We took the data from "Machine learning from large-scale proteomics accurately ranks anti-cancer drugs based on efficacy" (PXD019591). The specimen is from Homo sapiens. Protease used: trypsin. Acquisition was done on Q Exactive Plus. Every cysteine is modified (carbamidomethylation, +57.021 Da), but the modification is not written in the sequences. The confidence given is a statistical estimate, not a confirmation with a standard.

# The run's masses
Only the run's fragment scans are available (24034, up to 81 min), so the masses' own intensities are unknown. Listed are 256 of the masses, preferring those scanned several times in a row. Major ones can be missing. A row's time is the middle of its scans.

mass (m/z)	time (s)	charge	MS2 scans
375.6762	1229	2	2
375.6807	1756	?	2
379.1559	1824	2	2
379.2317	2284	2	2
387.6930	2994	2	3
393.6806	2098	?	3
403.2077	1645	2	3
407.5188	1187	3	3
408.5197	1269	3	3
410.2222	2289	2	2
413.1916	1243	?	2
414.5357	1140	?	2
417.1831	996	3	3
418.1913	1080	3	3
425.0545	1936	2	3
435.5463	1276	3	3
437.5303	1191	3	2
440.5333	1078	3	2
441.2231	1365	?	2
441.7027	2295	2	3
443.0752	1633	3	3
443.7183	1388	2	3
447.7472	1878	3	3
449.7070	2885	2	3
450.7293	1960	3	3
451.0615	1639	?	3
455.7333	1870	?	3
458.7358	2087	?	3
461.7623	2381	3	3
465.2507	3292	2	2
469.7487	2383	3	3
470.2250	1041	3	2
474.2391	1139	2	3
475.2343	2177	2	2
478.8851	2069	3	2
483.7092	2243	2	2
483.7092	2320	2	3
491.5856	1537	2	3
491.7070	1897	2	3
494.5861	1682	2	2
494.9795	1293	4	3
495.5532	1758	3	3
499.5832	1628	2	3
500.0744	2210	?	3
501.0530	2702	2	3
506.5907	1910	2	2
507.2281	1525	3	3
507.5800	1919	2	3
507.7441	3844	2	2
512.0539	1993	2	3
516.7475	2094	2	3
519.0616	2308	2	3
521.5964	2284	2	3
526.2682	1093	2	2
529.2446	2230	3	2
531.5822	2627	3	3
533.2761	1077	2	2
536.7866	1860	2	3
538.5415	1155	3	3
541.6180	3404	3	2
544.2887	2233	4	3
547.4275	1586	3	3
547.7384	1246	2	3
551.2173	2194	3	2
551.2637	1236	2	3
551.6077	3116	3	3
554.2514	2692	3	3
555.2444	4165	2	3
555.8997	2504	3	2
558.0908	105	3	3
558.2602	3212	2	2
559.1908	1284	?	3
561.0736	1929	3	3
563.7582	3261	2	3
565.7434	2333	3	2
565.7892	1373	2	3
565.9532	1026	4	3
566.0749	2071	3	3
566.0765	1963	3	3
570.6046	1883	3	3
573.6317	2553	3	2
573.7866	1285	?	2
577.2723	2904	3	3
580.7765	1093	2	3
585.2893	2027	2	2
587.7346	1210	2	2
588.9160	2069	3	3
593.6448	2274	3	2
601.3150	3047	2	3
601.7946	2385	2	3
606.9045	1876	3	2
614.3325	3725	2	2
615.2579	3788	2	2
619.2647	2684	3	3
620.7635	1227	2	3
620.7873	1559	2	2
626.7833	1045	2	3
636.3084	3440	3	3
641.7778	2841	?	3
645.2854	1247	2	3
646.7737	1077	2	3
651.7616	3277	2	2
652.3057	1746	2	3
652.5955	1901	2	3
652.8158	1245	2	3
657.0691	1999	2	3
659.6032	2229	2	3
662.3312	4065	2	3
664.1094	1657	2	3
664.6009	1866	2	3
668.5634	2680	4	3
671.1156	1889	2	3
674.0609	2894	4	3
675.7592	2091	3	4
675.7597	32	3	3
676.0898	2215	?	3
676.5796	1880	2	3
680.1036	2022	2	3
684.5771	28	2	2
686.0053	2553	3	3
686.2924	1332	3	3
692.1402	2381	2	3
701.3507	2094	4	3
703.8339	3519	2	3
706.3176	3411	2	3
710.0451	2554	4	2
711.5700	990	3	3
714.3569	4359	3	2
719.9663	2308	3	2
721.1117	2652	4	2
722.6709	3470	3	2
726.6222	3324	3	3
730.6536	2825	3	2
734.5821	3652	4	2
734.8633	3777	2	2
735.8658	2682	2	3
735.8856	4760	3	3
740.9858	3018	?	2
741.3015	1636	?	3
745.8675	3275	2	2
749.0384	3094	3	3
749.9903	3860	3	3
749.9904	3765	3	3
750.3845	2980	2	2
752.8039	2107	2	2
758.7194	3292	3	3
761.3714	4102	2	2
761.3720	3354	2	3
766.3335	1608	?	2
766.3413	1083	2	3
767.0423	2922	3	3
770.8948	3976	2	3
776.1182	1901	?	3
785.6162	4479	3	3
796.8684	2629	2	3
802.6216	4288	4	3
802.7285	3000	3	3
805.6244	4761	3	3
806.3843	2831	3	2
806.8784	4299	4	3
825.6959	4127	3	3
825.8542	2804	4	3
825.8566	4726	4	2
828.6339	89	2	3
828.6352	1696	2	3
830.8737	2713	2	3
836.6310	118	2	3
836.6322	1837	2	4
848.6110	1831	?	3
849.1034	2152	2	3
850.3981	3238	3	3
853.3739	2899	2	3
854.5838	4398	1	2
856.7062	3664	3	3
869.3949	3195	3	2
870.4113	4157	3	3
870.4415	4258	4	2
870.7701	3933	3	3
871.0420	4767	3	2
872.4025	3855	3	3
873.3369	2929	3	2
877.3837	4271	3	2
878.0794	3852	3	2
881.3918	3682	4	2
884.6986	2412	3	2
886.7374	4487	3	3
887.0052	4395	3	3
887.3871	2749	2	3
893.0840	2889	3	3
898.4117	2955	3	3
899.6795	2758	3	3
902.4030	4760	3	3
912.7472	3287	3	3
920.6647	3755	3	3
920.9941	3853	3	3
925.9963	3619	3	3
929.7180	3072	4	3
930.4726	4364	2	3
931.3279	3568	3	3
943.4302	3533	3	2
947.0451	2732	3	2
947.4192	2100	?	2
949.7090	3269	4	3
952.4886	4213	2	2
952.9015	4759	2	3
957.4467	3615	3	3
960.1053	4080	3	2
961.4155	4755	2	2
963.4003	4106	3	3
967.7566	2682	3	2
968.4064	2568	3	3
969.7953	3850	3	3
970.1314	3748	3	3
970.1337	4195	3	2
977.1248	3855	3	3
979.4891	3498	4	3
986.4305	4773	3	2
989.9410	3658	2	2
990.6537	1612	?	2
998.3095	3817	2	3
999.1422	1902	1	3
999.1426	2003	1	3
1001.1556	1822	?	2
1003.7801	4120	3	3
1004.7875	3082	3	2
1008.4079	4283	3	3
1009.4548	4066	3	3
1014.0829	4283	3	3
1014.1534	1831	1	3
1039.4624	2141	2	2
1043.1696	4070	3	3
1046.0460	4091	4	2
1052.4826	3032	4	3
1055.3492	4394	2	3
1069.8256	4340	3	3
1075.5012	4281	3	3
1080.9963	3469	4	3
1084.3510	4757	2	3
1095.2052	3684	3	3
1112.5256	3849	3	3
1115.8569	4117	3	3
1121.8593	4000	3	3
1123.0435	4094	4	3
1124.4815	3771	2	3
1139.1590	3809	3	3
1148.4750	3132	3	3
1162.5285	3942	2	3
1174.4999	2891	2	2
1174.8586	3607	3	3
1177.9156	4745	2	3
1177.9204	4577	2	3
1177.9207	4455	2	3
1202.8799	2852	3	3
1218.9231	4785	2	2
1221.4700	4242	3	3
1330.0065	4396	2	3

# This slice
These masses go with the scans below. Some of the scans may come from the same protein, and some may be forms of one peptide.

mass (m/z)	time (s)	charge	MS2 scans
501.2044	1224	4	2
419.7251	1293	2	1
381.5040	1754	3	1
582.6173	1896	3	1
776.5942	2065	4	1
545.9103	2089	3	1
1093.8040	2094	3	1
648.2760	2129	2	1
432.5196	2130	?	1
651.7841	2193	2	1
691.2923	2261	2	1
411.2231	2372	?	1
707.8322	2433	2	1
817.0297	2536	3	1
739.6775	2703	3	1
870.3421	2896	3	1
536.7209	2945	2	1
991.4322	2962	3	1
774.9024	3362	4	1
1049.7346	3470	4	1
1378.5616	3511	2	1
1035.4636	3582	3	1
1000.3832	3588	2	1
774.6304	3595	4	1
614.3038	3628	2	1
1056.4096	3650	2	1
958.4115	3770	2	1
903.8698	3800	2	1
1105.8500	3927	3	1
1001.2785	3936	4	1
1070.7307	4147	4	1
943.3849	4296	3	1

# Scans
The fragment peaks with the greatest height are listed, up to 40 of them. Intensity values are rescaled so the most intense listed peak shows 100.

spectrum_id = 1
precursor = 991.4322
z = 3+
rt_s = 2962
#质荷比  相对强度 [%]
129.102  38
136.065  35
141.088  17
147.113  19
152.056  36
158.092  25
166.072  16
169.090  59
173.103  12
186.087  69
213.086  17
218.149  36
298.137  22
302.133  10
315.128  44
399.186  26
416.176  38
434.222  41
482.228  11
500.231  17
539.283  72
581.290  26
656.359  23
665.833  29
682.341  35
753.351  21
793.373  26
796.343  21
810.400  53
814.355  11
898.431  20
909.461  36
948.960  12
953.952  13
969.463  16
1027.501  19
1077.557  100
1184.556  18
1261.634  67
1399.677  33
Top hit: NAETPAETPTTAEACS(ph)PSPAVQTFSEAK (confident)
Source protein: Zinc finger and BTB domain-containing protein 40 (ZBTB40, Q9NUA8)
What each peak is:
* 1077.557 = y10
* 539.283 = y10 2+
* 186.087 = b2
* 1261.634 = y12
* 810.400 = y7
* 315.128 = b3
* 434.222 = y4
* 129.102 = y1-H2O
* 416.176 = b4
* 909.461 = y8
* 218.149 = y2
* 682.341 = y6
* 665.833 = y13-H3PO4 2+
* 793.373 = y7-NH3
* 399.186 = internal AETP
* 581.290 = y5
* 158.092 = a2
* 298.137 = internal PAE
* 796.343 = b8-H2O
* 147.113 = y1
* 1184.556 = b12
* 500.231 = internal PTTAE
* 814.355 = b8
* 302.133 = internal AET

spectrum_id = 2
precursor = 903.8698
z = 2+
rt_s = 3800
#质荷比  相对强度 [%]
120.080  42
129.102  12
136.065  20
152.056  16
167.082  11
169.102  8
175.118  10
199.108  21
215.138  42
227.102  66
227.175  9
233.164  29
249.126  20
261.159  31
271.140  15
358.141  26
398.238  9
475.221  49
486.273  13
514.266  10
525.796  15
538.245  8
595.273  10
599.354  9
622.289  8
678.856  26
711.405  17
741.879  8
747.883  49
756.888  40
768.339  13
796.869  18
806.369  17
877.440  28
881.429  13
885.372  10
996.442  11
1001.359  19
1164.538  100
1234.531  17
Top hit: KESTS(ph)EQMPSFPEMV (tentative) / KES(ph)TSEQMPSFPEMV (doubtful) / KEST(ph)SEQMPSFPEMV (doubtful)
The site of the modification is ambiguous.
Source protein: Proteasome adapter and scaffold protein ECM29 (ECPAS, Q5VYK3)
What each peak is, assuming the first:
* 475.221 = y4
* 120.080 = imm. F
* 249.126 = y2
* 1001.359 = b8
* 1234.531 = b11-H3PO4
* 806.369 = y7
* 622.289 = y5

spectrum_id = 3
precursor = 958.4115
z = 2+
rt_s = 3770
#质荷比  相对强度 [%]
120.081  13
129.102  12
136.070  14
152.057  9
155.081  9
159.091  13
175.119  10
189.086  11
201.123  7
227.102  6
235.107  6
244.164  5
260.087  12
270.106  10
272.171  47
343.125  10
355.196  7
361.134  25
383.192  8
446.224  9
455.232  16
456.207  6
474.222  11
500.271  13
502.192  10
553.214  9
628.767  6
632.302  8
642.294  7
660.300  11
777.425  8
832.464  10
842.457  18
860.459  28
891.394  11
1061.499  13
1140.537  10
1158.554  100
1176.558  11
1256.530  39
Top hit: TSGDIWPGLSAYDNS(ph)PR (confident)
Source protein: Bcl-2-associated transcription factor 1 (BCLAF1, Q9NYF8)
What each peak is:
* 1158.554 = y11-H3PO4
* 272.171 = y2
* 1256.530 = y11
* 361.134 = b4
* 455.232 = y4-H3PO4
* 159.091 = imm. W
* 1061.499 = y10-H3PO4
* 260.087 = internal SGD
* 891.394 = y8-H3PO4
* 474.222 = b5
* 660.300 = b6
* 189.086 = b2
* 343.125 = b4-H2O
* 175.119 = y1
* 446.224 = a5
* 155.081 = internal PG
* 553.214 = y4
* 632.302 = a6
* 355.196 = internal PGLS
* 201.123 = internal LS
* 642.294 = b6-H2O
* 628.767 = y11 2+
* 456.207 = b5-H2O
* 235.107 = internal AY

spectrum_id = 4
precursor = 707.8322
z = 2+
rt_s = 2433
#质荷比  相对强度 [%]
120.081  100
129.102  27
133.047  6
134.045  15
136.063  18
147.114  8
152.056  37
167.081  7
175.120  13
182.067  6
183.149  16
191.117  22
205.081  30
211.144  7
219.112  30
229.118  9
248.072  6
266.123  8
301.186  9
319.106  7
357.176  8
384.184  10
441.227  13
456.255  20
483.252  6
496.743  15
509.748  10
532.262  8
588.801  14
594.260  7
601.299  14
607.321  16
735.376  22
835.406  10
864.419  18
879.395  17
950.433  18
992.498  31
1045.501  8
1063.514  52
Top hit: IDQLHQEQAFAD (confident)
Source protein: Sorting nexin-2 (SNX2, O60749)
What each peak is:
* 120.081 = imm. F
* 1063.514 = b9
* 205.081 = y2
* 219.112 = internal AF
* 191.117 = internal AF-CO
* 735.376 = b6
* 864.419 = b7
* 607.321 = b5
* 496.743 = b8 2+
* 134.045 = y1
* 229.118 = b2
* 266.123 = internal HQ
* 532.262 = b9 2+
* 357.176 = b3
* 1045.501 = b9-H2O

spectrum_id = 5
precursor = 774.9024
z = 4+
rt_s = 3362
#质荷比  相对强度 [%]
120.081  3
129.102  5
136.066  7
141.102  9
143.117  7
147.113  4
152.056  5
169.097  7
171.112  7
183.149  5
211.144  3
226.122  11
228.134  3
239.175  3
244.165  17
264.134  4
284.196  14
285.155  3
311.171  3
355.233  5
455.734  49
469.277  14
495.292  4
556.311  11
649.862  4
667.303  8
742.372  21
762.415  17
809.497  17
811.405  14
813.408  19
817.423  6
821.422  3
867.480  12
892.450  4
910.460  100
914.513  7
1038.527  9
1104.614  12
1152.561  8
Top hit: GLLAQGLRPES(ph)PPPAGPLLNGAPAGESPQPK (confident)
Source protein: Protein Niban 2 (NIBAN2, Q96TA1)
What each peak is:
* 910.460 = y9
* 455.734 = y9 2+
* 742.372 = y7
* 813.408 = y8
* 809.497 = b8
* 244.165 = y2
* 762.415 = b16-H3PO4 2+
* 469.277 = y4
* 811.405 = b16 2+
* 284.196 = b3
* 867.480 = b18-H3PO4 2+
* 1104.614 = b11-H3PO4
* 556.311 = y5
* 141.102 = internal PA-CO
* 1038.527 = y11
* 1152.561 = y12
* 171.112 = b2
* 169.097 = internal PA
* 143.117 = a2
* 355.233 = b4
* 129.102 = y1-H2O
* 183.149 = internal PL-CO
* 495.292 = internal PLLNG
* 892.450 = y9-H2O
* 147.113 = y1
* 649.862 = b13-H3PO4 2+
* 285.155 = internal LNG
* 211.144 = internal PL
* 228.134 = internal LN

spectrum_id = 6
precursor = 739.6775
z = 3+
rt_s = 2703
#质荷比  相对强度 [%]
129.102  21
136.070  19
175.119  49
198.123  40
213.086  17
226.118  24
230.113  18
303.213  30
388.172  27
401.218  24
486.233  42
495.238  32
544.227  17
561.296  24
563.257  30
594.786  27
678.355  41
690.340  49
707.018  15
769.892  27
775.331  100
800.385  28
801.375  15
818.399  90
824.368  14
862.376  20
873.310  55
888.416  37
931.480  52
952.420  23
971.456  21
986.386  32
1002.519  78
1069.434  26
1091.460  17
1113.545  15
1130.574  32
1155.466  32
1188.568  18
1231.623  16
Top hit: RSYSS(ph)PDITQAIQEEEKR (tentative) / RSYS(ph)SPDITQAIQEEEKR (doubtful) / RS(ph)YSSPDITQAIQEEEKR (doubtful)
The site of the modification is ambiguous.
Source protein: Ubiquitin carboxyl-terminal hydrolase 8 (USP8, P40818)
What each peak is, assuming the first:
* 775.331 = b7-H3PO4
* 818.399 = y6
* 1002.519 = y8
* 873.310 = b7
* 931.480 = y7
* 690.340 = y5
* 175.119 = y1
* 888.416 = b8-H3PO4
* 986.386 = b8
* 1130.574 = y9
* 495.238 = b9-H3PO4 2+
* 563.257 = b5-H3PO4
* 303.213 = y2
* 800.385 = y6-H2O
* 388.172 = b7-H3PO4 2+
* 594.786 = b11-H3PO4 2+
* 769.892 = y13-H2O 2+
* 1069.434 = b9-H2O
* 561.296 = y4
* 230.113 = internal TQ
* 1188.568 = b11-H3PO4
* 544.227 = b9 2+
* 213.086 = internal PD
* 1231.623 = y10
* 707.018 = prec-H3PO4 3+
* 1113.545 = y9-NH3
* 801.375 = y6-NH3

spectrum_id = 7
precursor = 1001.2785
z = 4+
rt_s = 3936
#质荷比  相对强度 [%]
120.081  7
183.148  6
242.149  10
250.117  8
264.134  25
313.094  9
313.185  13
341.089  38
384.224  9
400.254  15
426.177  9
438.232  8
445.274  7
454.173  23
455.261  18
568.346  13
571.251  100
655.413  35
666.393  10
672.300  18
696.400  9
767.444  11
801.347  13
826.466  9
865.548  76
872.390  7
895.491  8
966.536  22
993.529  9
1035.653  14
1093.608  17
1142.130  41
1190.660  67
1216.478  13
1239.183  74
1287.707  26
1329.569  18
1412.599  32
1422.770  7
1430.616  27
Top hit: AALQALQAQAPTS(ph)PPPPPPPLKAEQEEEGLPLPLANIK (leaning) / AALQALQAQAPT(ph)SPPPPPPPLKAEQEEEGLPLPLANIK (doubtful)
The site of the modification is ambiguous.
Source protein: Zinc finger protein 579 (ZNF579, Q8NAF0)
What each peak is, assuming the first:
* 865.548 = y8
* 1239.183 = y23 2+
* 1190.660 = y22 2+
* 1142.130 = y21 2+
* 655.413 = y6
* 1287.707 = y24 2+
* 966.536 = b10
* 455.261 = b5
* 1093.608 = y20 2+
* 1035.653 = y10
* 568.346 = b6
* 313.185 = internal ALQ
* 767.444 = b8
* 242.149 = internal LQ
* 384.224 = b4
* 696.400 = b7
* 826.466 = y23 3+
* 895.491 = b9
* 438.232 = b5-NH3
* 1422.770 = y13
* 445.274 = y4

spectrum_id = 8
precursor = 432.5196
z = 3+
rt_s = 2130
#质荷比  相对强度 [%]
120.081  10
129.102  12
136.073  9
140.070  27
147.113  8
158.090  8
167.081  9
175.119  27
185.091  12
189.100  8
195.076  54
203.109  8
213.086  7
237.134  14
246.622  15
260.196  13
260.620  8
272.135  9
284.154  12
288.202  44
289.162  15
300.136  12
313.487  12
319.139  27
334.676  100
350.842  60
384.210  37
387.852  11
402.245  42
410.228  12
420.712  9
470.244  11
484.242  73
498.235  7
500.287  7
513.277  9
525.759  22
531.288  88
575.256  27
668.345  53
Top hit: ETS(ph)MVHELNR (fairly confident)
Source protein: Protein transport protein Sec61 subunit alpha isoform 1 (SEC61A1, P61619)
What each peak is:
* 334.676 = y5 2+
* 531.288 = y4
* 484.242 = y8-H3PO4 2+
* 668.345 = y5
* 402.245 = y3
* 384.210 = y6 2+
* 175.119 = y1
* 289.162 = y2
* 237.134 = internal VH
* 513.277 = y4-H2O
* 272.135 = y2-NH3
* 158.090 = y1-NH3
* 213.086 = b2-H2O

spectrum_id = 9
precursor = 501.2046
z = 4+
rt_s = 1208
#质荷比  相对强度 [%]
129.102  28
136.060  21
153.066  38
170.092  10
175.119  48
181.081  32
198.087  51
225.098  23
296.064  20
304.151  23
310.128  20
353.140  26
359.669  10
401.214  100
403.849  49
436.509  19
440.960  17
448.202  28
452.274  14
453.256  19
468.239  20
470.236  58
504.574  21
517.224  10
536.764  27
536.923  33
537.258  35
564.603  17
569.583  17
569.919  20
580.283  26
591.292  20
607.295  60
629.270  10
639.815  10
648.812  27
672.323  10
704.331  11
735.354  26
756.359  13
Top hit: NT(ph)PSQHSHSIQHS(ph)PER (confident)
Source protein: Bcl-2-associated transcription factor 1 (BCLAF1, Q9NYF8)
What each peak is:
* 401.214 = y3
* 607.295 = y5-H3PO4
* 470.236 = y4-H3PO4
* 198.087 = b2-H3PO4
* 175.119 = y1
* 648.812 = y11-H3PO4 2+
* 536.764 = y9-H3PO4 2+
* 735.354 = y6-H3PO4
* 580.283 = y10-H3PO4 2+
* 353.140 = y5 2+
* 225.098 = internal HS
* 304.151 = y5-H3PO4 2+
* 296.064 = b2
* 569.919 = y14 3+ isotope
* 468.239 = y8-H3PO4 2+
* 569.583 = y14 3+
* 756.359 = y13-H3PO4 2+
* 629.270 = y10 2+
* 517.224 = y8 2+

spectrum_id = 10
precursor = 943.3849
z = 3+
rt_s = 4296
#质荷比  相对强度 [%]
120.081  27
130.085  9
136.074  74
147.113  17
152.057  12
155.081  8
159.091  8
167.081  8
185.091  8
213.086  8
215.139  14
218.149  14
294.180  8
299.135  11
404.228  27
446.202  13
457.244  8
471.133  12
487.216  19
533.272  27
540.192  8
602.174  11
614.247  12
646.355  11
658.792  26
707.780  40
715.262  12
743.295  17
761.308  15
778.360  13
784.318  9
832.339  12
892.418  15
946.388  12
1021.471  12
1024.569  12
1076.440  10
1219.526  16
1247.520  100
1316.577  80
Top hit: EADPSNFANFSAYPS(ph)EEDMIEWAK (confident)
Source protein: Epidermal growth factor receptor substrate 15 (EPS15, P42566)
What each peak is:
* 1316.577 = y11-H3PO4
* 136.074 = imm. Y
* 707.780 = y11 2+
* 533.272 = y4
* 404.228 = y3
* 120.081 = imm. F
* 658.792 = y11-H3PO4 2+
* 147.113 = y1
* 743.295 = b7-H2O
* 1219.526 = y10-H3PO4
* 761.308 = b7
* 892.418 = y7
* 218.149 = y2
* 446.202 = internal PSNF
* 614.247 = b6
* 1021.471 = y8
* 946.388 = b9
* 832.339 = b8
* 646.355 = y5
* 299.135 = internal PSN
* 1076.440 = b10-NH3
* 130.085 = y1-NH3
* 213.086 = internal DP
* 185.091 = internal PS
* 167.081 = internal PS-H2O
* 159.091 = imm. W

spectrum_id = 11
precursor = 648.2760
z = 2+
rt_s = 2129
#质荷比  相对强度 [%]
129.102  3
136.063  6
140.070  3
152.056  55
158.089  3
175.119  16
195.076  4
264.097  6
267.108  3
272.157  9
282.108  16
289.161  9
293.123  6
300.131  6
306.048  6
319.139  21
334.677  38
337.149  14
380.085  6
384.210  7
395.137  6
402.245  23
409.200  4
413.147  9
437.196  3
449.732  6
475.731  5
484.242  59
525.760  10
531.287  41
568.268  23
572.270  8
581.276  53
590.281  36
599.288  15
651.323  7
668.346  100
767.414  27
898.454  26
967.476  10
Same neutral mass as scan 8, in a different charge state and at about the same time. The peaks in common include scan 8's y1, y2, y3, y4, y5, y5 2+ and y6 2+.
Top hit: ETS(ph)MVHELNR (confident)
Source protein: Protein transport protein Sec61 subunit alpha isoform 1 (SEC61A1, P61619)
What each peak is:
* 668.346 = y5
* 484.242 = y8-H3PO4 2+
* 531.287 = y4
* 334.677 = y5 2+
* 767.414 = y6
* 898.454 = y7
* 402.245 = y3
* 175.119 = y1
* 599.288 = prec-H3PO4 2+
* 967.476 = y8-H3PO4
* 289.161 = y2
* 384.210 = y6 2+
* 651.323 = y5-NH3
* 380.085 = b3-H2O
* 449.732 = y7 2+
* 267.108 = internal HE

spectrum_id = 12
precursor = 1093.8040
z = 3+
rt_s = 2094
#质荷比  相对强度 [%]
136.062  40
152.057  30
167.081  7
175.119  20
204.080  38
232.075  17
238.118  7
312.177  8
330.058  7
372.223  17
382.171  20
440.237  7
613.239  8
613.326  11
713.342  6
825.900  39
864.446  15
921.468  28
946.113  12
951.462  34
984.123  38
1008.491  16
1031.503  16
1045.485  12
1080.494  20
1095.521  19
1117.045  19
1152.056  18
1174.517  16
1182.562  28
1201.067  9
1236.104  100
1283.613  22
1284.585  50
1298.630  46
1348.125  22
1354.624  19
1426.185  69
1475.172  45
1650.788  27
Top hit: CAPSAGS(ph)PAAAVGRES(ph)PGAAATSSSGPQAQQHR (fairly confident) / CAPS(ph)AGSPAAAVGRES(ph)PGAAATSSSGPQAQQHR (doubtful)
The site of the modification is ambiguous.
Source protein: 7SK snRNA methylphosphate capping enzyme (MEPCE, Q7L2J0)
What each peak is, assuming the first:
* 1236.104 = y26-H3PO4 2+
* 825.900 = y17 2+
* 204.080 = a2
* 921.468 = y8
* 1182.562 = y11
* 1650.788 = y17
* 1348.125 = y28-H3PO4 2+
* 1283.613 = y12
* 175.119 = y1
* 1080.494 = y21 2+
* 1354.624 = y13
* 1095.521 = y10
* 1152.056 = y24-H3PO4 2+
* 232.075 = b2
* 1031.503 = y21-H3PO4 2+
* 1008.491 = y9
* 864.446 = y7
* 1201.067 = y24 2+
* 312.177 = y2
* 613.239 = b7-H3PO4
* 440.237 = y3
* 713.342 = y14 2+

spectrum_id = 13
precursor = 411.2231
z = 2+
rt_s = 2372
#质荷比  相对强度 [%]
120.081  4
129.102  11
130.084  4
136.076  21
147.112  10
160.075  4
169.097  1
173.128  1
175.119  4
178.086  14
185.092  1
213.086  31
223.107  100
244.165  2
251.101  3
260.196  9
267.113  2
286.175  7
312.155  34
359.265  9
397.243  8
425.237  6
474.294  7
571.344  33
Top hit: YSPDVLK (confident)
Source protein: Proteasome adapter and scaffold protein ECM29 (ECPAS, Q5VYK3)
What each peak is:
* 223.107 = a2
* 312.155 = internal PDV
* 571.344 = y5
* 213.086 = internal PD
* 136.076 = imm. Y
* 129.102 = y1-H2O
* 147.112 = y1
* 260.196 = y2
* 359.265 = y3
* 474.294 = y4
* 286.175 = y5 2+
* 425.237 = internal PDVL
* 130.084 = y1-NH3
* 251.101 = b2
* 185.092 = internal SP

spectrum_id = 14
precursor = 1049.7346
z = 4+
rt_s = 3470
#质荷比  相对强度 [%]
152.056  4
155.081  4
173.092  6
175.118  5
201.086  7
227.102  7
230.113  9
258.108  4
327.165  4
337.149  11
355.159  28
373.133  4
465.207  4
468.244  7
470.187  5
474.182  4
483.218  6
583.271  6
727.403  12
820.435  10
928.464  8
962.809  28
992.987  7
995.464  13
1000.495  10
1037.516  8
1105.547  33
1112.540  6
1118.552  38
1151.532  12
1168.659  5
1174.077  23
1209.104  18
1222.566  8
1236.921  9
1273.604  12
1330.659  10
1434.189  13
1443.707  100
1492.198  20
Top hit: EAATQEDPEQLPELEAHGVS(ph)ESEGEERPVAEEEILLR (fairly confident)
Source protein: U3 small nucleolar RNA-associated protein 14 homolog A (UTP14A, Q9BVJ6)
What each peak is:
* 1443.707 = y26-H3PO4 2+
* 1105.547 = y20-H3PO4 2+
* 355.159 = b4-H2O
* 1174.077 = y21-H3PO4 2+
* 995.464 = y26 3+
* 727.403 = y12 2+
* 820.435 = y14 2+
* 1330.659 = y24-H3PO4 2+
* 230.113 = internal TQ
* 928.464 = y16 2+
* 992.987 = y17 2+
* 227.102 = internal PE
* 201.086 = b2
* 468.244 = internal PEQL
* 483.218 = b5-H2O
* 173.092 = a2
* 175.118 = y1
* 1168.659 = y10
* 470.187 = internal QEDP
* 373.133 = internal QED
* 258.108 = internal QE
* 474.182 = internal TQED

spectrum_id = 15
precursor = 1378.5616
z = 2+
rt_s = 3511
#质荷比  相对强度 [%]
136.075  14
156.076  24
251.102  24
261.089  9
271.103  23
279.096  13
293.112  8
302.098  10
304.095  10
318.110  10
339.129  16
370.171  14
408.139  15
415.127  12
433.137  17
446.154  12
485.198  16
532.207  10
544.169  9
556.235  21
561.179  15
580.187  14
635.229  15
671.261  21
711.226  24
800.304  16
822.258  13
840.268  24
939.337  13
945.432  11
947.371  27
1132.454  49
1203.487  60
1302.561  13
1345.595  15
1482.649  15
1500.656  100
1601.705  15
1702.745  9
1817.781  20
Top hit: DYEDGMEVDTTPTVAGQFEDADVDH (confident)
Source protein: Methylosome subunit pICln (CLNS1A, P54105)
What each peak is:
* 1500.656 = y14
* 1203.487 = y11
* 1132.454 = y10
* 947.371 = y8
* 251.102 = a2
* 156.076 = y1
* 711.226 = b6
* 840.268 = b7
* 271.103 = y2
* 556.235 = y5
* 671.261 = y6
* 1817.781 = y17
* 433.137 = internal EDGM
* 485.198 = y4
* 800.304 = y7
* 1482.649 = y14-H2O
* 408.139 = b3
* 1601.705 = y15
* 580.187 = b5
* 136.075 = imm. Y
* 370.171 = y3
* 939.337 = b8
* 1302.561 = y12
* 279.096 = b2
* 822.258 = b7-H2O
* 304.095 = internal DGM
* 318.110 = internal GME
* 302.098 = internal EDG
* 1702.745 = y16
* 261.089 = b2-H2O
* 293.112 = internal YE

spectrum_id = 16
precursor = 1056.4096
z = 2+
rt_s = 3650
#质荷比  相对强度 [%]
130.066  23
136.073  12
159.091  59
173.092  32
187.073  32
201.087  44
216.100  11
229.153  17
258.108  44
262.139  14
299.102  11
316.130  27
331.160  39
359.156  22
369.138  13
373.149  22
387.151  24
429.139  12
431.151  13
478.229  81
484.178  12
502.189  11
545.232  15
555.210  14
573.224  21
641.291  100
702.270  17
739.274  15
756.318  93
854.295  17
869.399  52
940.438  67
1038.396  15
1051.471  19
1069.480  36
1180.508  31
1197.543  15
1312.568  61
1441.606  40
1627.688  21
Top hit: AEGEWEDQEALDYFS(ph)DK (confident)
Source protein: Bcl-2-associated transcription factor 1 (BCLAF1, Q9NYF8)
What each peak is:
* 641.291 = y5-H3PO4
* 756.318 = y6-H3PO4
* 478.229 = y4-H3PO4
* 940.438 = y8-H3PO4
* 1312.568 = y11-H3PO4
* 159.091 = imm. W
* 869.399 = y7-H3PO4
* 201.087 = b2
* 258.108 = b3
* 1441.606 = y12-H3PO4
* 331.160 = y3-H3PO4
* 1069.480 = y9-H3PO4
* 173.092 = a2
* 316.130 = internal EW
* 387.151 = b4
* 359.156 = a4
* 373.149 = internal GEW
* 573.224 = b5
* 1627.688 = y13-H3PO4
* 702.270 = b6
* 854.295 = y6
* 545.232 = a5
* 1197.543 = y10-H3PO4
* 739.274 = y5
* 262.139 = y2
* 369.138 = b4-H2O
* 136.073 = imm. Y
* 429.139 = y3
* 502.189 = internal EGEW

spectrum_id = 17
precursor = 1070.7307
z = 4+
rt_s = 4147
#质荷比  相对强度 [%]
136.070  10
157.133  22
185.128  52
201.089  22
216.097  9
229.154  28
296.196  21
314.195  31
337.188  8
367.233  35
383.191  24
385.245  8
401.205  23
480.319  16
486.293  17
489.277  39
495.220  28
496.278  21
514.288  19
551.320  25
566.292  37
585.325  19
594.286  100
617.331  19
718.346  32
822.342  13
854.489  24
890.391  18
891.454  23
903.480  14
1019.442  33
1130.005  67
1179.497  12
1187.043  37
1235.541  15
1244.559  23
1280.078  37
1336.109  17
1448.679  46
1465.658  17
Top hit: LAESLLALSQQEELADLPKDY(ph)LLSES(ph)EDEGDNDGERK (doubtful) / LAESLLALSQQEELADLPKDYLLS(ph)ES(ph)EDEGDNDGERK (doubtful) / LAESLLALSQQEELADLPKDY(ph)LLS(ph)ESEDEGDNDGERK (doubtful) / LAESLLALS(ph)QQEELADLPKDYLLSES(ph)EDEGDNDGERK (doubtful)
The site of the modification is ambiguous.
Source protein: U3 small nucleolar RNA-associated protein 14 homolog A (UTP14A, Q9BVJ6), if the peptide is right
What each peak is, assuming the first:
* 185.128 = b2
* 489.277 = y4
* 1019.442 = y9
* 718.346 = y6
* 383.191 = b4-H2O
* 401.205 = b4
* 157.133 = a2
* 496.278 = b5-H2O
* 514.288 = b5
* 890.391 = y8
* 486.293 = a5
* 1179.497 = y20-H3PO4 2+
* 385.245 = internal SLLA

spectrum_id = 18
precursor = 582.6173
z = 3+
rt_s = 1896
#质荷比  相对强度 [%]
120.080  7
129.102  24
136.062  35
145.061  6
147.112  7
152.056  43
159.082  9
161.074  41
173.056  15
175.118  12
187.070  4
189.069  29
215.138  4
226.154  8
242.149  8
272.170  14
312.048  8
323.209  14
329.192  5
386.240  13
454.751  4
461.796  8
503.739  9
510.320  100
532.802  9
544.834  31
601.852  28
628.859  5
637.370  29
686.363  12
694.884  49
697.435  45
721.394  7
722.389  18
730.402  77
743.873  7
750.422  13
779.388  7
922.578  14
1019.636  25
Top hit: GMADANS(ph)PPKPLSKPR (confident)
Source protein: DNA (cytosine-5)-methyltransferase 1 (DNMT1, P26358)
What each peak is:
* 510.320 = y9 2+
* 730.402 = y14-H3PO4 2+
* 694.884 = y13-H3PO4 2+
* 697.435 = y6
* 161.074 = a2
* 544.834 = y10-H3PO4 2+
* 189.069 = b2
* 637.370 = y12-H3PO4 2+
* 601.852 = y11-H3PO4 2+
* 1019.636 = y9
* 272.170 = y2
* 922.578 = y8
* 323.209 = internal PPK
* 686.363 = y12 2+
* 175.118 = y1
* 461.796 = y8 2+
* 226.154 = internal PK
* 779.388 = y14 2+
* 743.873 = y13 2+
* 187.070 = internal AD

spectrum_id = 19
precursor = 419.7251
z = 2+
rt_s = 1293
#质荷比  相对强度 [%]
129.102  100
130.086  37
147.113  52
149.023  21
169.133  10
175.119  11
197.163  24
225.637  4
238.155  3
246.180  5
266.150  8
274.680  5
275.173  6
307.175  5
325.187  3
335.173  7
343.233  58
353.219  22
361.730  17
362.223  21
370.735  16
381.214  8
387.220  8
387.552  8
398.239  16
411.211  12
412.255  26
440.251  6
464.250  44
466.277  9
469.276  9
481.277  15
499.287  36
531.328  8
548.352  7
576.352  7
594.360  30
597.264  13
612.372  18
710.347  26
Top hit: KLSS(ph)PVK (fairly confident) / KLS(ph)SPVK (doubtful)
The site of the modification is ambiguous.
Source protein: DNA (cytosine-5)-methyltransferase 1 (DNMT1, P26358)
What each peak is, assuming the first:
* 129.102 = y1-H2O
* 343.233 = y3
* 147.113 = y1
* 130.086 = y1-NH3
* 499.287 = y5-H3PO4
* 594.360 = b6-H3PO4
* 710.347 = y6
* 412.255 = y4-H3PO4
* 612.372 = y6-H3PO4
* 370.735 = prec-H3PO4 2+
* 398.239 = b4-H3PO4
* 597.264 = y5
* 411.211 = prec-NH3 2+
* 246.180 = y2

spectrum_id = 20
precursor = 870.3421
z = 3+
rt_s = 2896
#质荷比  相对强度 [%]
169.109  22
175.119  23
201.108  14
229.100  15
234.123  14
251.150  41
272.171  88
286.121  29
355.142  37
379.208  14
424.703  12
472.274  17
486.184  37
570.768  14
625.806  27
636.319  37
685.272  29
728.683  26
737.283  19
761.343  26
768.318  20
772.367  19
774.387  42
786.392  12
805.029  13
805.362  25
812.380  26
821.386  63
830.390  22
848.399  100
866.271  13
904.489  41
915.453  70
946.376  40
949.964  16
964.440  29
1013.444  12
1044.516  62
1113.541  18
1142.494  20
Top hit: MPGMS(ph)PANPSLHS(ph)PVPDASHS(ph)PR (tentative) / MPGMS(ph)PANPSLHS(ph)PVPDAS(ph)HSPR (doubtful) / MPGMS(ph)PANPS(ph)LHSPVPDASHS(ph)PR (doubtful)
The site of the modification is ambiguous.
Source protein: Mediator of RNA polymerase II transcription subunit 14 (MED14, O60244)
What each peak is, assuming the first:
* 848.399 = y8-H3PO4
* 272.171 = y2
* 1044.516 = y10-H3PO4
* 251.150 = internal LH
* 946.376 = y8
* 636.319 = y6-H3PO4
* 486.184 = b5-H3PO4
* 964.440 = y18-H3PO4 2+
* 286.121 = b3
* 685.272 = b13-H3PO4 2+
* 175.119 = y1
* 768.318 = b8-H3PO4
* 1142.494 = y10
* 229.100 = b2
* 424.703 = y8-H3PO4 2+

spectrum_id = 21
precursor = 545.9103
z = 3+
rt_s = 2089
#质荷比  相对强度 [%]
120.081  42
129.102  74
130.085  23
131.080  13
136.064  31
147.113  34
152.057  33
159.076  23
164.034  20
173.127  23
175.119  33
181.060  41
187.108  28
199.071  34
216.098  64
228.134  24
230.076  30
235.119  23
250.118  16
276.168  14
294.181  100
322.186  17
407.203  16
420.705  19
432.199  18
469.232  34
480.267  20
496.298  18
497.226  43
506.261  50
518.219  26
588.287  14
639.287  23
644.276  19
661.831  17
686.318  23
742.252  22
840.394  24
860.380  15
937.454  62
Top hit: SQSALNPHQS(ph)PDFK (fairly confident)
Source protein: Mitogen-activated protein kinase kinase kinase 20 (MAP3K20, Q9NYL2)
What each peak is:
* 294.181 = y2
* 129.102 = y1-H2O
* 216.098 = b2
* 937.454 = y8-H3PO4
* 506.261 = y4
* 120.081 = imm. F
* 199.071 = b2-NH3
* 147.113 = y1
* 518.219 = y8 2+
* 840.394 = y7-H3PO4
* 228.134 = internal LN
* 159.076 = internal SA
* 130.085 = y1-NH3
* 235.119 = internal PH
* 742.252 = internal PHQS(ph)PD
* 420.705 = y7-H3PO4 2+
* 661.831 = y12-H3PO4 2+
* 276.168 = y2-H2O
* 131.080 = internal SA-CO

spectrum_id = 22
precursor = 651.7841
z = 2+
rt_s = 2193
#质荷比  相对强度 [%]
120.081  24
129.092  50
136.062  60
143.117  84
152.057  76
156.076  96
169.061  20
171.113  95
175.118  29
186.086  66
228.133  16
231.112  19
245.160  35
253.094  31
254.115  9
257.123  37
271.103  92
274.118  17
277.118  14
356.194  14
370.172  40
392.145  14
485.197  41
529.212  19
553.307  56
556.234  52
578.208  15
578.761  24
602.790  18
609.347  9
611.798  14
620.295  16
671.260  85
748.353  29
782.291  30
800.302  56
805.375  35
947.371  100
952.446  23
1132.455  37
Compared with scan 15, the neutral mass is about 1453.55 Da lighter. The peaks in common include scan 15's y2, y3, y4, y5, y6, y7, y8 and y10.
Top hit: VAGQFEDADVDH (confident)
Source protein: Methylosome subunit pICln (CLNS1A, P54105)
What each peak is:
* 947.371 = y8
* 156.076 = y1
* 171.113 = b2
* 271.103 = y2
* 671.260 = y6
* 143.117 = a2
* 186.086 = internal GQ
* 800.302 = y7
* 556.234 = y5
* 485.197 = y4
* 370.172 = y3
* 1132.455 = y10
* 257.123 = internal AGQ
* 253.094 = y2-H2O
* 782.291 = y7-H2O
* 120.081 = imm. F
* 529.212 = y9-H2O 2+
* 228.133 = b3
* 277.118 = internal FE
* 356.194 = b4
* 392.145 = internal FED

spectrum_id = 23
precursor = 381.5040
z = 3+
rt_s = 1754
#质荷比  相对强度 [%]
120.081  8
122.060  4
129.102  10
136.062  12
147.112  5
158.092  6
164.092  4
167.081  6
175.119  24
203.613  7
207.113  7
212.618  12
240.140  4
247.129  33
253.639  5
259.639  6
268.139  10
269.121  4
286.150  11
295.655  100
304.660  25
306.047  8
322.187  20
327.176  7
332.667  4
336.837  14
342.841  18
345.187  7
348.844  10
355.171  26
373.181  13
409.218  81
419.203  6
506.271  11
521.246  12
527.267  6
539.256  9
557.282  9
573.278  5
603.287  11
Top hit: ERSPS(ph)PSFR (leaning) / ERS(ph)PSPSFR (doubtful)
The site of the modification is ambiguous.
Source protein: Choline-phosphate cytidylyltransferase A (PCYT1A, P49585)
What each peak is, assuming the first:
* 409.218 = y3
* 355.171 = b3-H2O
* 175.119 = y1
* 322.187 = y2
* 373.181 = b3
* 286.150 = b2
* 506.271 = y4
* 268.139 = b2-H2O
* 348.844 = prec-H3PO4 3+
* 539.256 = b5-H3PO4
* 120.081 = imm. F
* 345.187 = a3
* 158.092 = y1-NH3
* 253.639 = y4 2+
* 269.121 = b2-NH3

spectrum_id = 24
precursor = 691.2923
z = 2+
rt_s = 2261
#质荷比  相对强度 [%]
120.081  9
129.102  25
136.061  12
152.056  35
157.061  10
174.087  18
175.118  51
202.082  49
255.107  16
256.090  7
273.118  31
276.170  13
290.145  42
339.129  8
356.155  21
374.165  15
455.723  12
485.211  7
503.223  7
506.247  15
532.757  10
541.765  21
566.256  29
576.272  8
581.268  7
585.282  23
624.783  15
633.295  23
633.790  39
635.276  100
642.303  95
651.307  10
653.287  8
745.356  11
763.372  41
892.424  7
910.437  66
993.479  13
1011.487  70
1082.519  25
Top hit: NSATFKS(ph)FEDR (confident)
Source protein: Tumor protein D54 (TPD52L2, O43399)
What each peak is:
* 635.276 = y5-H3PO4
* 642.303 = prec-H3PO4 2+
* 1011.487 = y8-H3PO4
* 910.437 = y7-H3PO4
* 175.118 = y1
* 202.082 = b2
* 290.145 = y2
* 763.372 = y6-H3PO4
* 273.118 = b3
* 566.256 = y4
* 1082.519 = y9-H3PO4
* 585.282 = y10-H3PO4 2+
* 541.765 = y9-H3PO4 2+
* 356.155 = b4-H2O
* 174.087 = a2
* 255.107 = b3-H2O
* 374.165 = b4
* 506.247 = y8-H3PO4 2+
* 276.170 = internal FK
* 455.723 = y7-H3PO4 2+
* 120.081 = imm. F
* 503.223 = b5-H2O
* 256.090 = b3-NH3

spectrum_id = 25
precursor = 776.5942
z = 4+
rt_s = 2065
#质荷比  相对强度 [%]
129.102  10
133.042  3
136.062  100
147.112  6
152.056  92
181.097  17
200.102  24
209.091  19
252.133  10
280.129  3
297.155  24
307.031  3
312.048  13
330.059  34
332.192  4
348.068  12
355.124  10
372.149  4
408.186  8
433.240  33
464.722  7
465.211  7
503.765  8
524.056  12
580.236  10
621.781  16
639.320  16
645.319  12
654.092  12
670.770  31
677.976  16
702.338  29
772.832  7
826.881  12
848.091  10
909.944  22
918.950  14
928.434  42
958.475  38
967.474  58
Top hit: EPAQGDLGCGSPPHRPPAPSS(ph)PEGPDTGQK (leaning) / EPAQGDLGCGSPPHRPPAPS(ph)SPEGPDTGQK (doubtful)
The site of the modification is ambiguous.
Source protein: Isoform 2 of Oxidation resistance protein 1 (OXR1, Q8N573-2)
What each peak is, assuming the first:
* 967.474 = y19-H3PO4 2+
* 928.434 = y9
* 433.240 = y4
* 702.338 = y7
* 297.155 = internal PAQ
* 209.091 = b2-H2O
* 677.976 = y19 3+
* 918.950 = y18-H3PO4 2+
* 645.319 = y6
* 580.236 = b6-H2O
* 129.102 = y1-H2O
* 408.186 = b4-H2O
* 465.211 = b5-H2O
* 464.722 = y9 2+
* 772.832 = y15 2+
* 147.112 = y1
* 372.149 = internal AQGD
* 332.192 = y3
* 280.129 = b3-H2O
* 133.042 = imm. C(cam)

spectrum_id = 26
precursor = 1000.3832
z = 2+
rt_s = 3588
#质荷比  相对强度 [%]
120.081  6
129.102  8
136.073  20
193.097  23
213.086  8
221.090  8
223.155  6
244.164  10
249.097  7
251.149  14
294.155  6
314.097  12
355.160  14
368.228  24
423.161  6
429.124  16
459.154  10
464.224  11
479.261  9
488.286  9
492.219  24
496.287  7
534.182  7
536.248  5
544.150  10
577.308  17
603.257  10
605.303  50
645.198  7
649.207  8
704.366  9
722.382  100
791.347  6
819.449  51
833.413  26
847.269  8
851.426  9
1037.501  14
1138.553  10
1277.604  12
Top hit: GYDS(ph)EDDTWEPEQHLV (confident)
Source protein: Chromodomain Y-like protein (CDYL, Q9Y232)
What each peak is:
* 722.382 = y6
* 605.303 = internal PEQHL
* 833.413 = y7-H2O
* 492.219 = internal PEQH
* 368.228 = y3
* 193.097 = a2
* 136.073 = imm. Y
* 355.160 = internal PEQ
* 251.149 = internal HL
* 1037.501 = y8
* 1138.553 = y9
* 851.426 = y7
* 704.366 = y6-H2O
* 479.261 = y4-NH3
* 649.207 = b6-H3PO4
* 221.090 = b2
* 496.287 = y4
* 534.182 = b5-H3PO4
* 223.155 = internal HL-CO

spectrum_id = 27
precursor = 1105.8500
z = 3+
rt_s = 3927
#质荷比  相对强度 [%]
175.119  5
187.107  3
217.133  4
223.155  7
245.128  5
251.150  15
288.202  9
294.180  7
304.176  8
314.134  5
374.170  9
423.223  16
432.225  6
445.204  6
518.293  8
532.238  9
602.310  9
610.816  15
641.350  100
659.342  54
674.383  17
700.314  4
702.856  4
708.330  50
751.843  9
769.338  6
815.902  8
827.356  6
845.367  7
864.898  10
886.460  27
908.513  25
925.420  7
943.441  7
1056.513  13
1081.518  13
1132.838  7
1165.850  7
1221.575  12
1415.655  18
Top hit: SVVQDEEVGLPFEASPESPPPAS(ph)PDGVTEIR (fairly confident)
Source protein: Protein Niban 2 (NIBAN2, Q96TA1)
What each peak is:
* 659.342 = y13-H3PO4 2+
* 708.330 = y13 2+
* 886.460 = y8
* 1415.655 = y13
* 674.383 = y6
* 610.816 = y12-H3PO4 2+
* 1081.518 = y21-H3PO4 2+
* 1056.513 = b10
* 864.898 = y16 2+
* 374.170 = internal PFE
* 288.202 = y2
* 751.843 = y14 2+
* 532.238 = internal PFEAS
* 815.902 = y16-H3PO4 2+
* 518.293 = y4
* 925.420 = b9-H2O
* 943.441 = b9
* 445.204 = internal PFEA
* 769.338 = b7-H2O
* 245.128 = internal PF
* 175.119 = y1
* 314.134 = internal SPE
* 702.856 = y14-H3PO4 2+
* 217.133 = internal PF-CO
* 187.107 = b2

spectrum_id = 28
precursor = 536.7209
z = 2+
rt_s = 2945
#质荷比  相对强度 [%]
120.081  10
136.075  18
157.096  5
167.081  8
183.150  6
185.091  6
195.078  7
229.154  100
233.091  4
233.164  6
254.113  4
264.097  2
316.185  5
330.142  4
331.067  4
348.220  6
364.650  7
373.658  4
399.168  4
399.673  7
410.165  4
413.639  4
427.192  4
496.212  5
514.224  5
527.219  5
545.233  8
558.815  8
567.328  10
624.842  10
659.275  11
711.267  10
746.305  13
Top hit: YS(ph)PSQNSPI (doubtful)
Source protein: Bcl-2-associated transcription factor 1 (BCLAF1, Q9NYF8), if the peptide is right
What each peak is:
* 229.154 = y2
* 136.075 = imm. Y
* 746.305 = b7-H3PO4
* 659.275 = b6-H3PO4
* 167.081 = internal PS-H2O
* 545.233 = b5-H3PO4
* 185.091 = internal PS
* 316.185 = y3
* 157.096 = internal PS-CO
* 514.224 = internal PSQNS
* 330.142 = b3-H3PO4
* 427.192 = internal PSQN
* 331.067 = b2
* 233.091 = b2-H3PO4

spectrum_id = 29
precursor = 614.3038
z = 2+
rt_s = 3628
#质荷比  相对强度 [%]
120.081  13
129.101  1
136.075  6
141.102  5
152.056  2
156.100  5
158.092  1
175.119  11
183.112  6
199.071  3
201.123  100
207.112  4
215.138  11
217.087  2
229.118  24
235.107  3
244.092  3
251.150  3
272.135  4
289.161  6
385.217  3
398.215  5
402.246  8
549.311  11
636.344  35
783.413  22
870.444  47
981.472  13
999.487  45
Top hit: DIESFSFLNR (confident)
Source protein: RuvB-like 2 (RUVBL2, Q9Y230)
What each peak is:
* 201.123 = a2
* 870.444 = y7
* 999.487 = y8
* 636.344 = y5
* 229.118 = b2
* 783.413 = y6
* 120.081 = imm. F
* 981.472 = y8-H2O
* 549.311 = y4
* 175.119 = y1
* 402.246 = y3
* 289.161 = y2
* 207.112 = internal SF-CO
* 272.135 = y2-NH3
* 385.217 = y3-NH3
* 235.107 = internal SF
* 158.092 = y1-NH3

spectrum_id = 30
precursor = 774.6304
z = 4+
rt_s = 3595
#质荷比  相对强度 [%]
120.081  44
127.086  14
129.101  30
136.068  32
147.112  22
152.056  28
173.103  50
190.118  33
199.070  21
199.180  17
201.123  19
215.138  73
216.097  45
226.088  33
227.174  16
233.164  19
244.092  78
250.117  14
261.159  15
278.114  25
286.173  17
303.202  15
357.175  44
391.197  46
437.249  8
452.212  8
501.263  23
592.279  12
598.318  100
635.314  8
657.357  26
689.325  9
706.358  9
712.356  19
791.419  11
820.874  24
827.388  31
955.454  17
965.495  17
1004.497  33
Top hit: NEILQGKLSQLEEHLS(ph)QLQDNPPQEK (tentative) / NEILQGKLS(ph)QLEEHLSQLQDNPPQEK (tentative)
The site of the modification is ambiguous.
Source protein: Nuclear mitotic apparatus protein 1 (NUMA1, Q14980)
What each peak is, assuming the first:
* 598.318 = b5
* 244.092 = b2
* 216.097 = a2
* 357.175 = b3
* 827.388 = y7
* 129.101 = y1-H2O
* 501.263 = y4
* 147.112 = y1
* 712.356 = y6
* 965.495 = b17-H3PO4 2+
* 955.454 = y8
* 452.212 = internal PPQE

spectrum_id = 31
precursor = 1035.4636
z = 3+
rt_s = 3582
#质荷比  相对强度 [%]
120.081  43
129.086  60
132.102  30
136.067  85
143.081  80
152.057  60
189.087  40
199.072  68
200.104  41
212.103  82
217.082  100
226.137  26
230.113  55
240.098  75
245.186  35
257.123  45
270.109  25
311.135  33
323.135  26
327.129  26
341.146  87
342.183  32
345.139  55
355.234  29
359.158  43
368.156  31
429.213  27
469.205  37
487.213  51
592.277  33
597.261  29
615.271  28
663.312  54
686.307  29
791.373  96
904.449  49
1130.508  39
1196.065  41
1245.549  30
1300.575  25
Top hit: AASEQQADTSGGDSPKDESKPPFSY(ph)AQLI (tentative) / AASEQQADTSGGDS(ph)PKDESKPPFSYAQLI (doubtful) / AASEQQADTSGGDSPKDESKPPFS(ph)YAQLI (doubtful) / AASEQQADTSGGDSPKDES(ph)KPPFSYAQLI (doubtful)
The site of the modification is ambiguous.
Source protein: Forkhead box protein K1 (FOXK1, P85037), if the peptide is right
What each peak is, assuming the first:
* 341.146 = b4-H2O
* 212.103 = b3-H2O
* 143.081 = b2
* 345.139 = internal SEQ
* 230.113 = b3
* 487.213 = b5
* 359.158 = b4
* 120.081 = imm. F
* 469.205 = b5-H2O
* 245.186 = y2
* 342.183 = internal PPF
* 132.102 = y1
* 1245.549 = y23 2+
* 355.234 = y3-H2O
* 686.307 = b7
* 597.261 = b6-H2O
* 615.271 = b6
* 429.213 = internal PPFS
* 327.129 = internal SEQ-H2O
* 1300.575 = y24-H2O 2+

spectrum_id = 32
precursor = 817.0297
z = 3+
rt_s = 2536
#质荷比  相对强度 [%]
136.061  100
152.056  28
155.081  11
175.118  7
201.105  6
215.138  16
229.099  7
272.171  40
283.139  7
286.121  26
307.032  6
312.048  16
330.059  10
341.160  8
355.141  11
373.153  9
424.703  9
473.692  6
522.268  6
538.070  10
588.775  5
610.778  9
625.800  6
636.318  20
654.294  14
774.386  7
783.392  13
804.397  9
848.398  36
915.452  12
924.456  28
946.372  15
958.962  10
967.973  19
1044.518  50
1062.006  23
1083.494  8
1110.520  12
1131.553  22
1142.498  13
Top hit: MPGMSPANPSLHSPVPDASHS(ph)PR (fairly confident) / MPGMSPANPSLHSPVPDAS(ph)HSPR (doubtful)
The site of the modification is ambiguous.
Source protein: Mediator of RNA polymerase II transcription subunit 14 (MED14, O60244)
What each peak is, assuming the first:
* 1044.518 = y10-H3PO4
* 272.171 = y2
* 848.398 = y8-H3PO4
* 924.456 = y18-H3PO4 2+
* 286.121 = b3
* 1062.006 = y21-H3PO4 2+
* 1131.553 = y11-H3PO4
* 636.318 = y6-H3PO4
* 967.973 = y19-H3PO4 2+
* 946.372 = y8
* 654.294 = b13 2+
* 1142.498 = y10
* 783.392 = y15-H3PO4 2+
* 1110.520 = y22-H3PO4 2+
* 155.081 = internal PG
* 610.778 = b12 2+
* 373.153 = internal PGMS
* 424.703 = y8-H3PO4 2+
* 1083.494 = b11
* 175.118 = y1
* 283.139 = internal PAN
* 229.099 = b2
* 473.692 = y8 2+
* 201.105 = a2
* 522.268 = internal PSLHS

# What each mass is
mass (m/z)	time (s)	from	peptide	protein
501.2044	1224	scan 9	NT(ph)PSQHSHSIQHS(ph)PER	BCLAF1
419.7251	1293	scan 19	KLSS(ph)PVK (site uncertain)	DNMT1
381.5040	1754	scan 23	ERSPS(ph)PSFR (site uncertain)	PCYT1A
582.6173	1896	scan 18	GMADANS(ph)PPKPLSKPR	DNMT1
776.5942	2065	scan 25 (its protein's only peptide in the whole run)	EPAQGDLGCGSPPHRPPAPSS(ph)PEGPDTGQK (site uncertain)	OXR1 (rests on one peptide)
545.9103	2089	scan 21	SQSALNPHQS(ph)PDFK	MAP3K20
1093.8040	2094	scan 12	CAPSAGS(ph)PAAAVGRES(ph)PGAAATSSSGPQAQQHR (site uncertain)	MEPCE
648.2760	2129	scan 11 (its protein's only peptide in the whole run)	ETS(ph)MVHELNR	SEC61A1 (rests on one peptide)
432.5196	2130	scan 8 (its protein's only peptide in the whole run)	ETS(ph)MVHELNR	SEC61A1 (rests on one peptide)
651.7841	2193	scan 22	VAGQFEDADVDH	CLNS1A
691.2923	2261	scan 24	NSATFKS(ph)FEDR	TPD52L2
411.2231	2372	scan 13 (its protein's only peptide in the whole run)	YSPDVLK	ECPAS (rests on one peptide)
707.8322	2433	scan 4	IDQLHQEQAFAD	SNX2
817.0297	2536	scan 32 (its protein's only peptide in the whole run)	MPGMSPANPSLHSPVPDASHS(ph)PR (site uncertain)	MED14 (rests on one peptide)
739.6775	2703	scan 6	RSYSS(ph)PDITQAIQEEEKR (site uncertain)	USP8
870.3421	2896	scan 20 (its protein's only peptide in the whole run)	MPGMS(ph)PANPSLHS(ph)PVPDASHS(ph)PR (site uncertain)	MED14 (rests on one peptide)
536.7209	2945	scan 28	YS(ph)PSQNSPI (only a guess)	BCLAF1, if the peptide is right
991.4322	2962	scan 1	NAETPAETPTTAEACS(ph)PSPAVQTFSEAK	ZBTB40
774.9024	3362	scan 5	GLLAQGLRPES(ph)PPPAGPLLNGAPAGESPQPK	NIBAN2
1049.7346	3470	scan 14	EAATQEDPEQLPELEAHGVS(ph)ESEGEERPVAEEEILLR	UTP14A
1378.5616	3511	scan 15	DYEDGMEVDTTPTVAGQFEDADVDH	CLNS1A
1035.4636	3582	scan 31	AASEQQADTSGGDSPKDESKPPFSY(ph)AQLI (only a guess)	FOXK1, if the peptide is right
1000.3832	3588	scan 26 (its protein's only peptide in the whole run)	GYDS(ph)EDDTWEPEQHLV	CDYL (rests on one peptide)
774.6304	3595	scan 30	NEILQGKLSQLEEHLS(ph)QLQDNPPQEK (site uncertain)	NUMA1
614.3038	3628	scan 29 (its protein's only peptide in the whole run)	DIESFSFLNR	RUVBL2 (rests on one peptide)
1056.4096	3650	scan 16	AEGEWEDQEALDYFS(ph)DK	BCLAF1
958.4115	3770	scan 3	TSGDIWPGLSAYDNS(ph)PR	BCLAF1
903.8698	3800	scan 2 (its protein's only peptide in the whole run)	KESTS(ph)EQMPSFPEMV (site uncertain)	ECPAS (rests on one peptide)
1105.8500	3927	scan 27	SVVQDEEVGLPFEASPESPPPAS(ph)PDGVTEIR	NIBAN2
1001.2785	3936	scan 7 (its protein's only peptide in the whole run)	AALQALQAQAPTS(ph)PPPPPPPLKAEQEEEGLPLPLANIK (site uncertain)	ZNF579 (rests on one peptide)
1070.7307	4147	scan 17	LAESLLALSQQEELADLPKDY(ph)LLSES(ph)EDEGDNDGERK (only a guess)	UTP14A, if the peptide is right
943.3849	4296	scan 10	EADPSNFANFSAYPS(ph)EEDMIEWAK	EPS15

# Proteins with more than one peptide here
- Scans 2 and 13: 2 peptides of Proteasome adapter and scaffold protein ECM29 (ECPAS, Q5VYK3). These scans cover residues 547-561 and 1469-1475 of its 1845 residues.
- Scans 3, 9 and 16: 3 peptides of Bcl-2-associated transcription factor 1 (BCLAF1, Q9NYF8). These scans cover residues 208-224, 256-271 and 371-387 of its 920 residues. Scan 28 may belong here too.
- Scans 5 and 27: 2 peptides of Protein Niban 2 (NIBAN2, Q96TA1). These scans cover residues 624-685 of its 746 residues.
- Scans 15 and 22: 2 peptides of Methylosome subunit pICln (CLNS1A, P54105). These scans cover residues 213-237 of its 237 residues.
- Scans 18 and 19: 2 peptides of DNA (cytosine-5)-methyltransferase 1 (DNMT1, P26358). These scans cover residues 121-136 and 951-957 of its 1616 residues.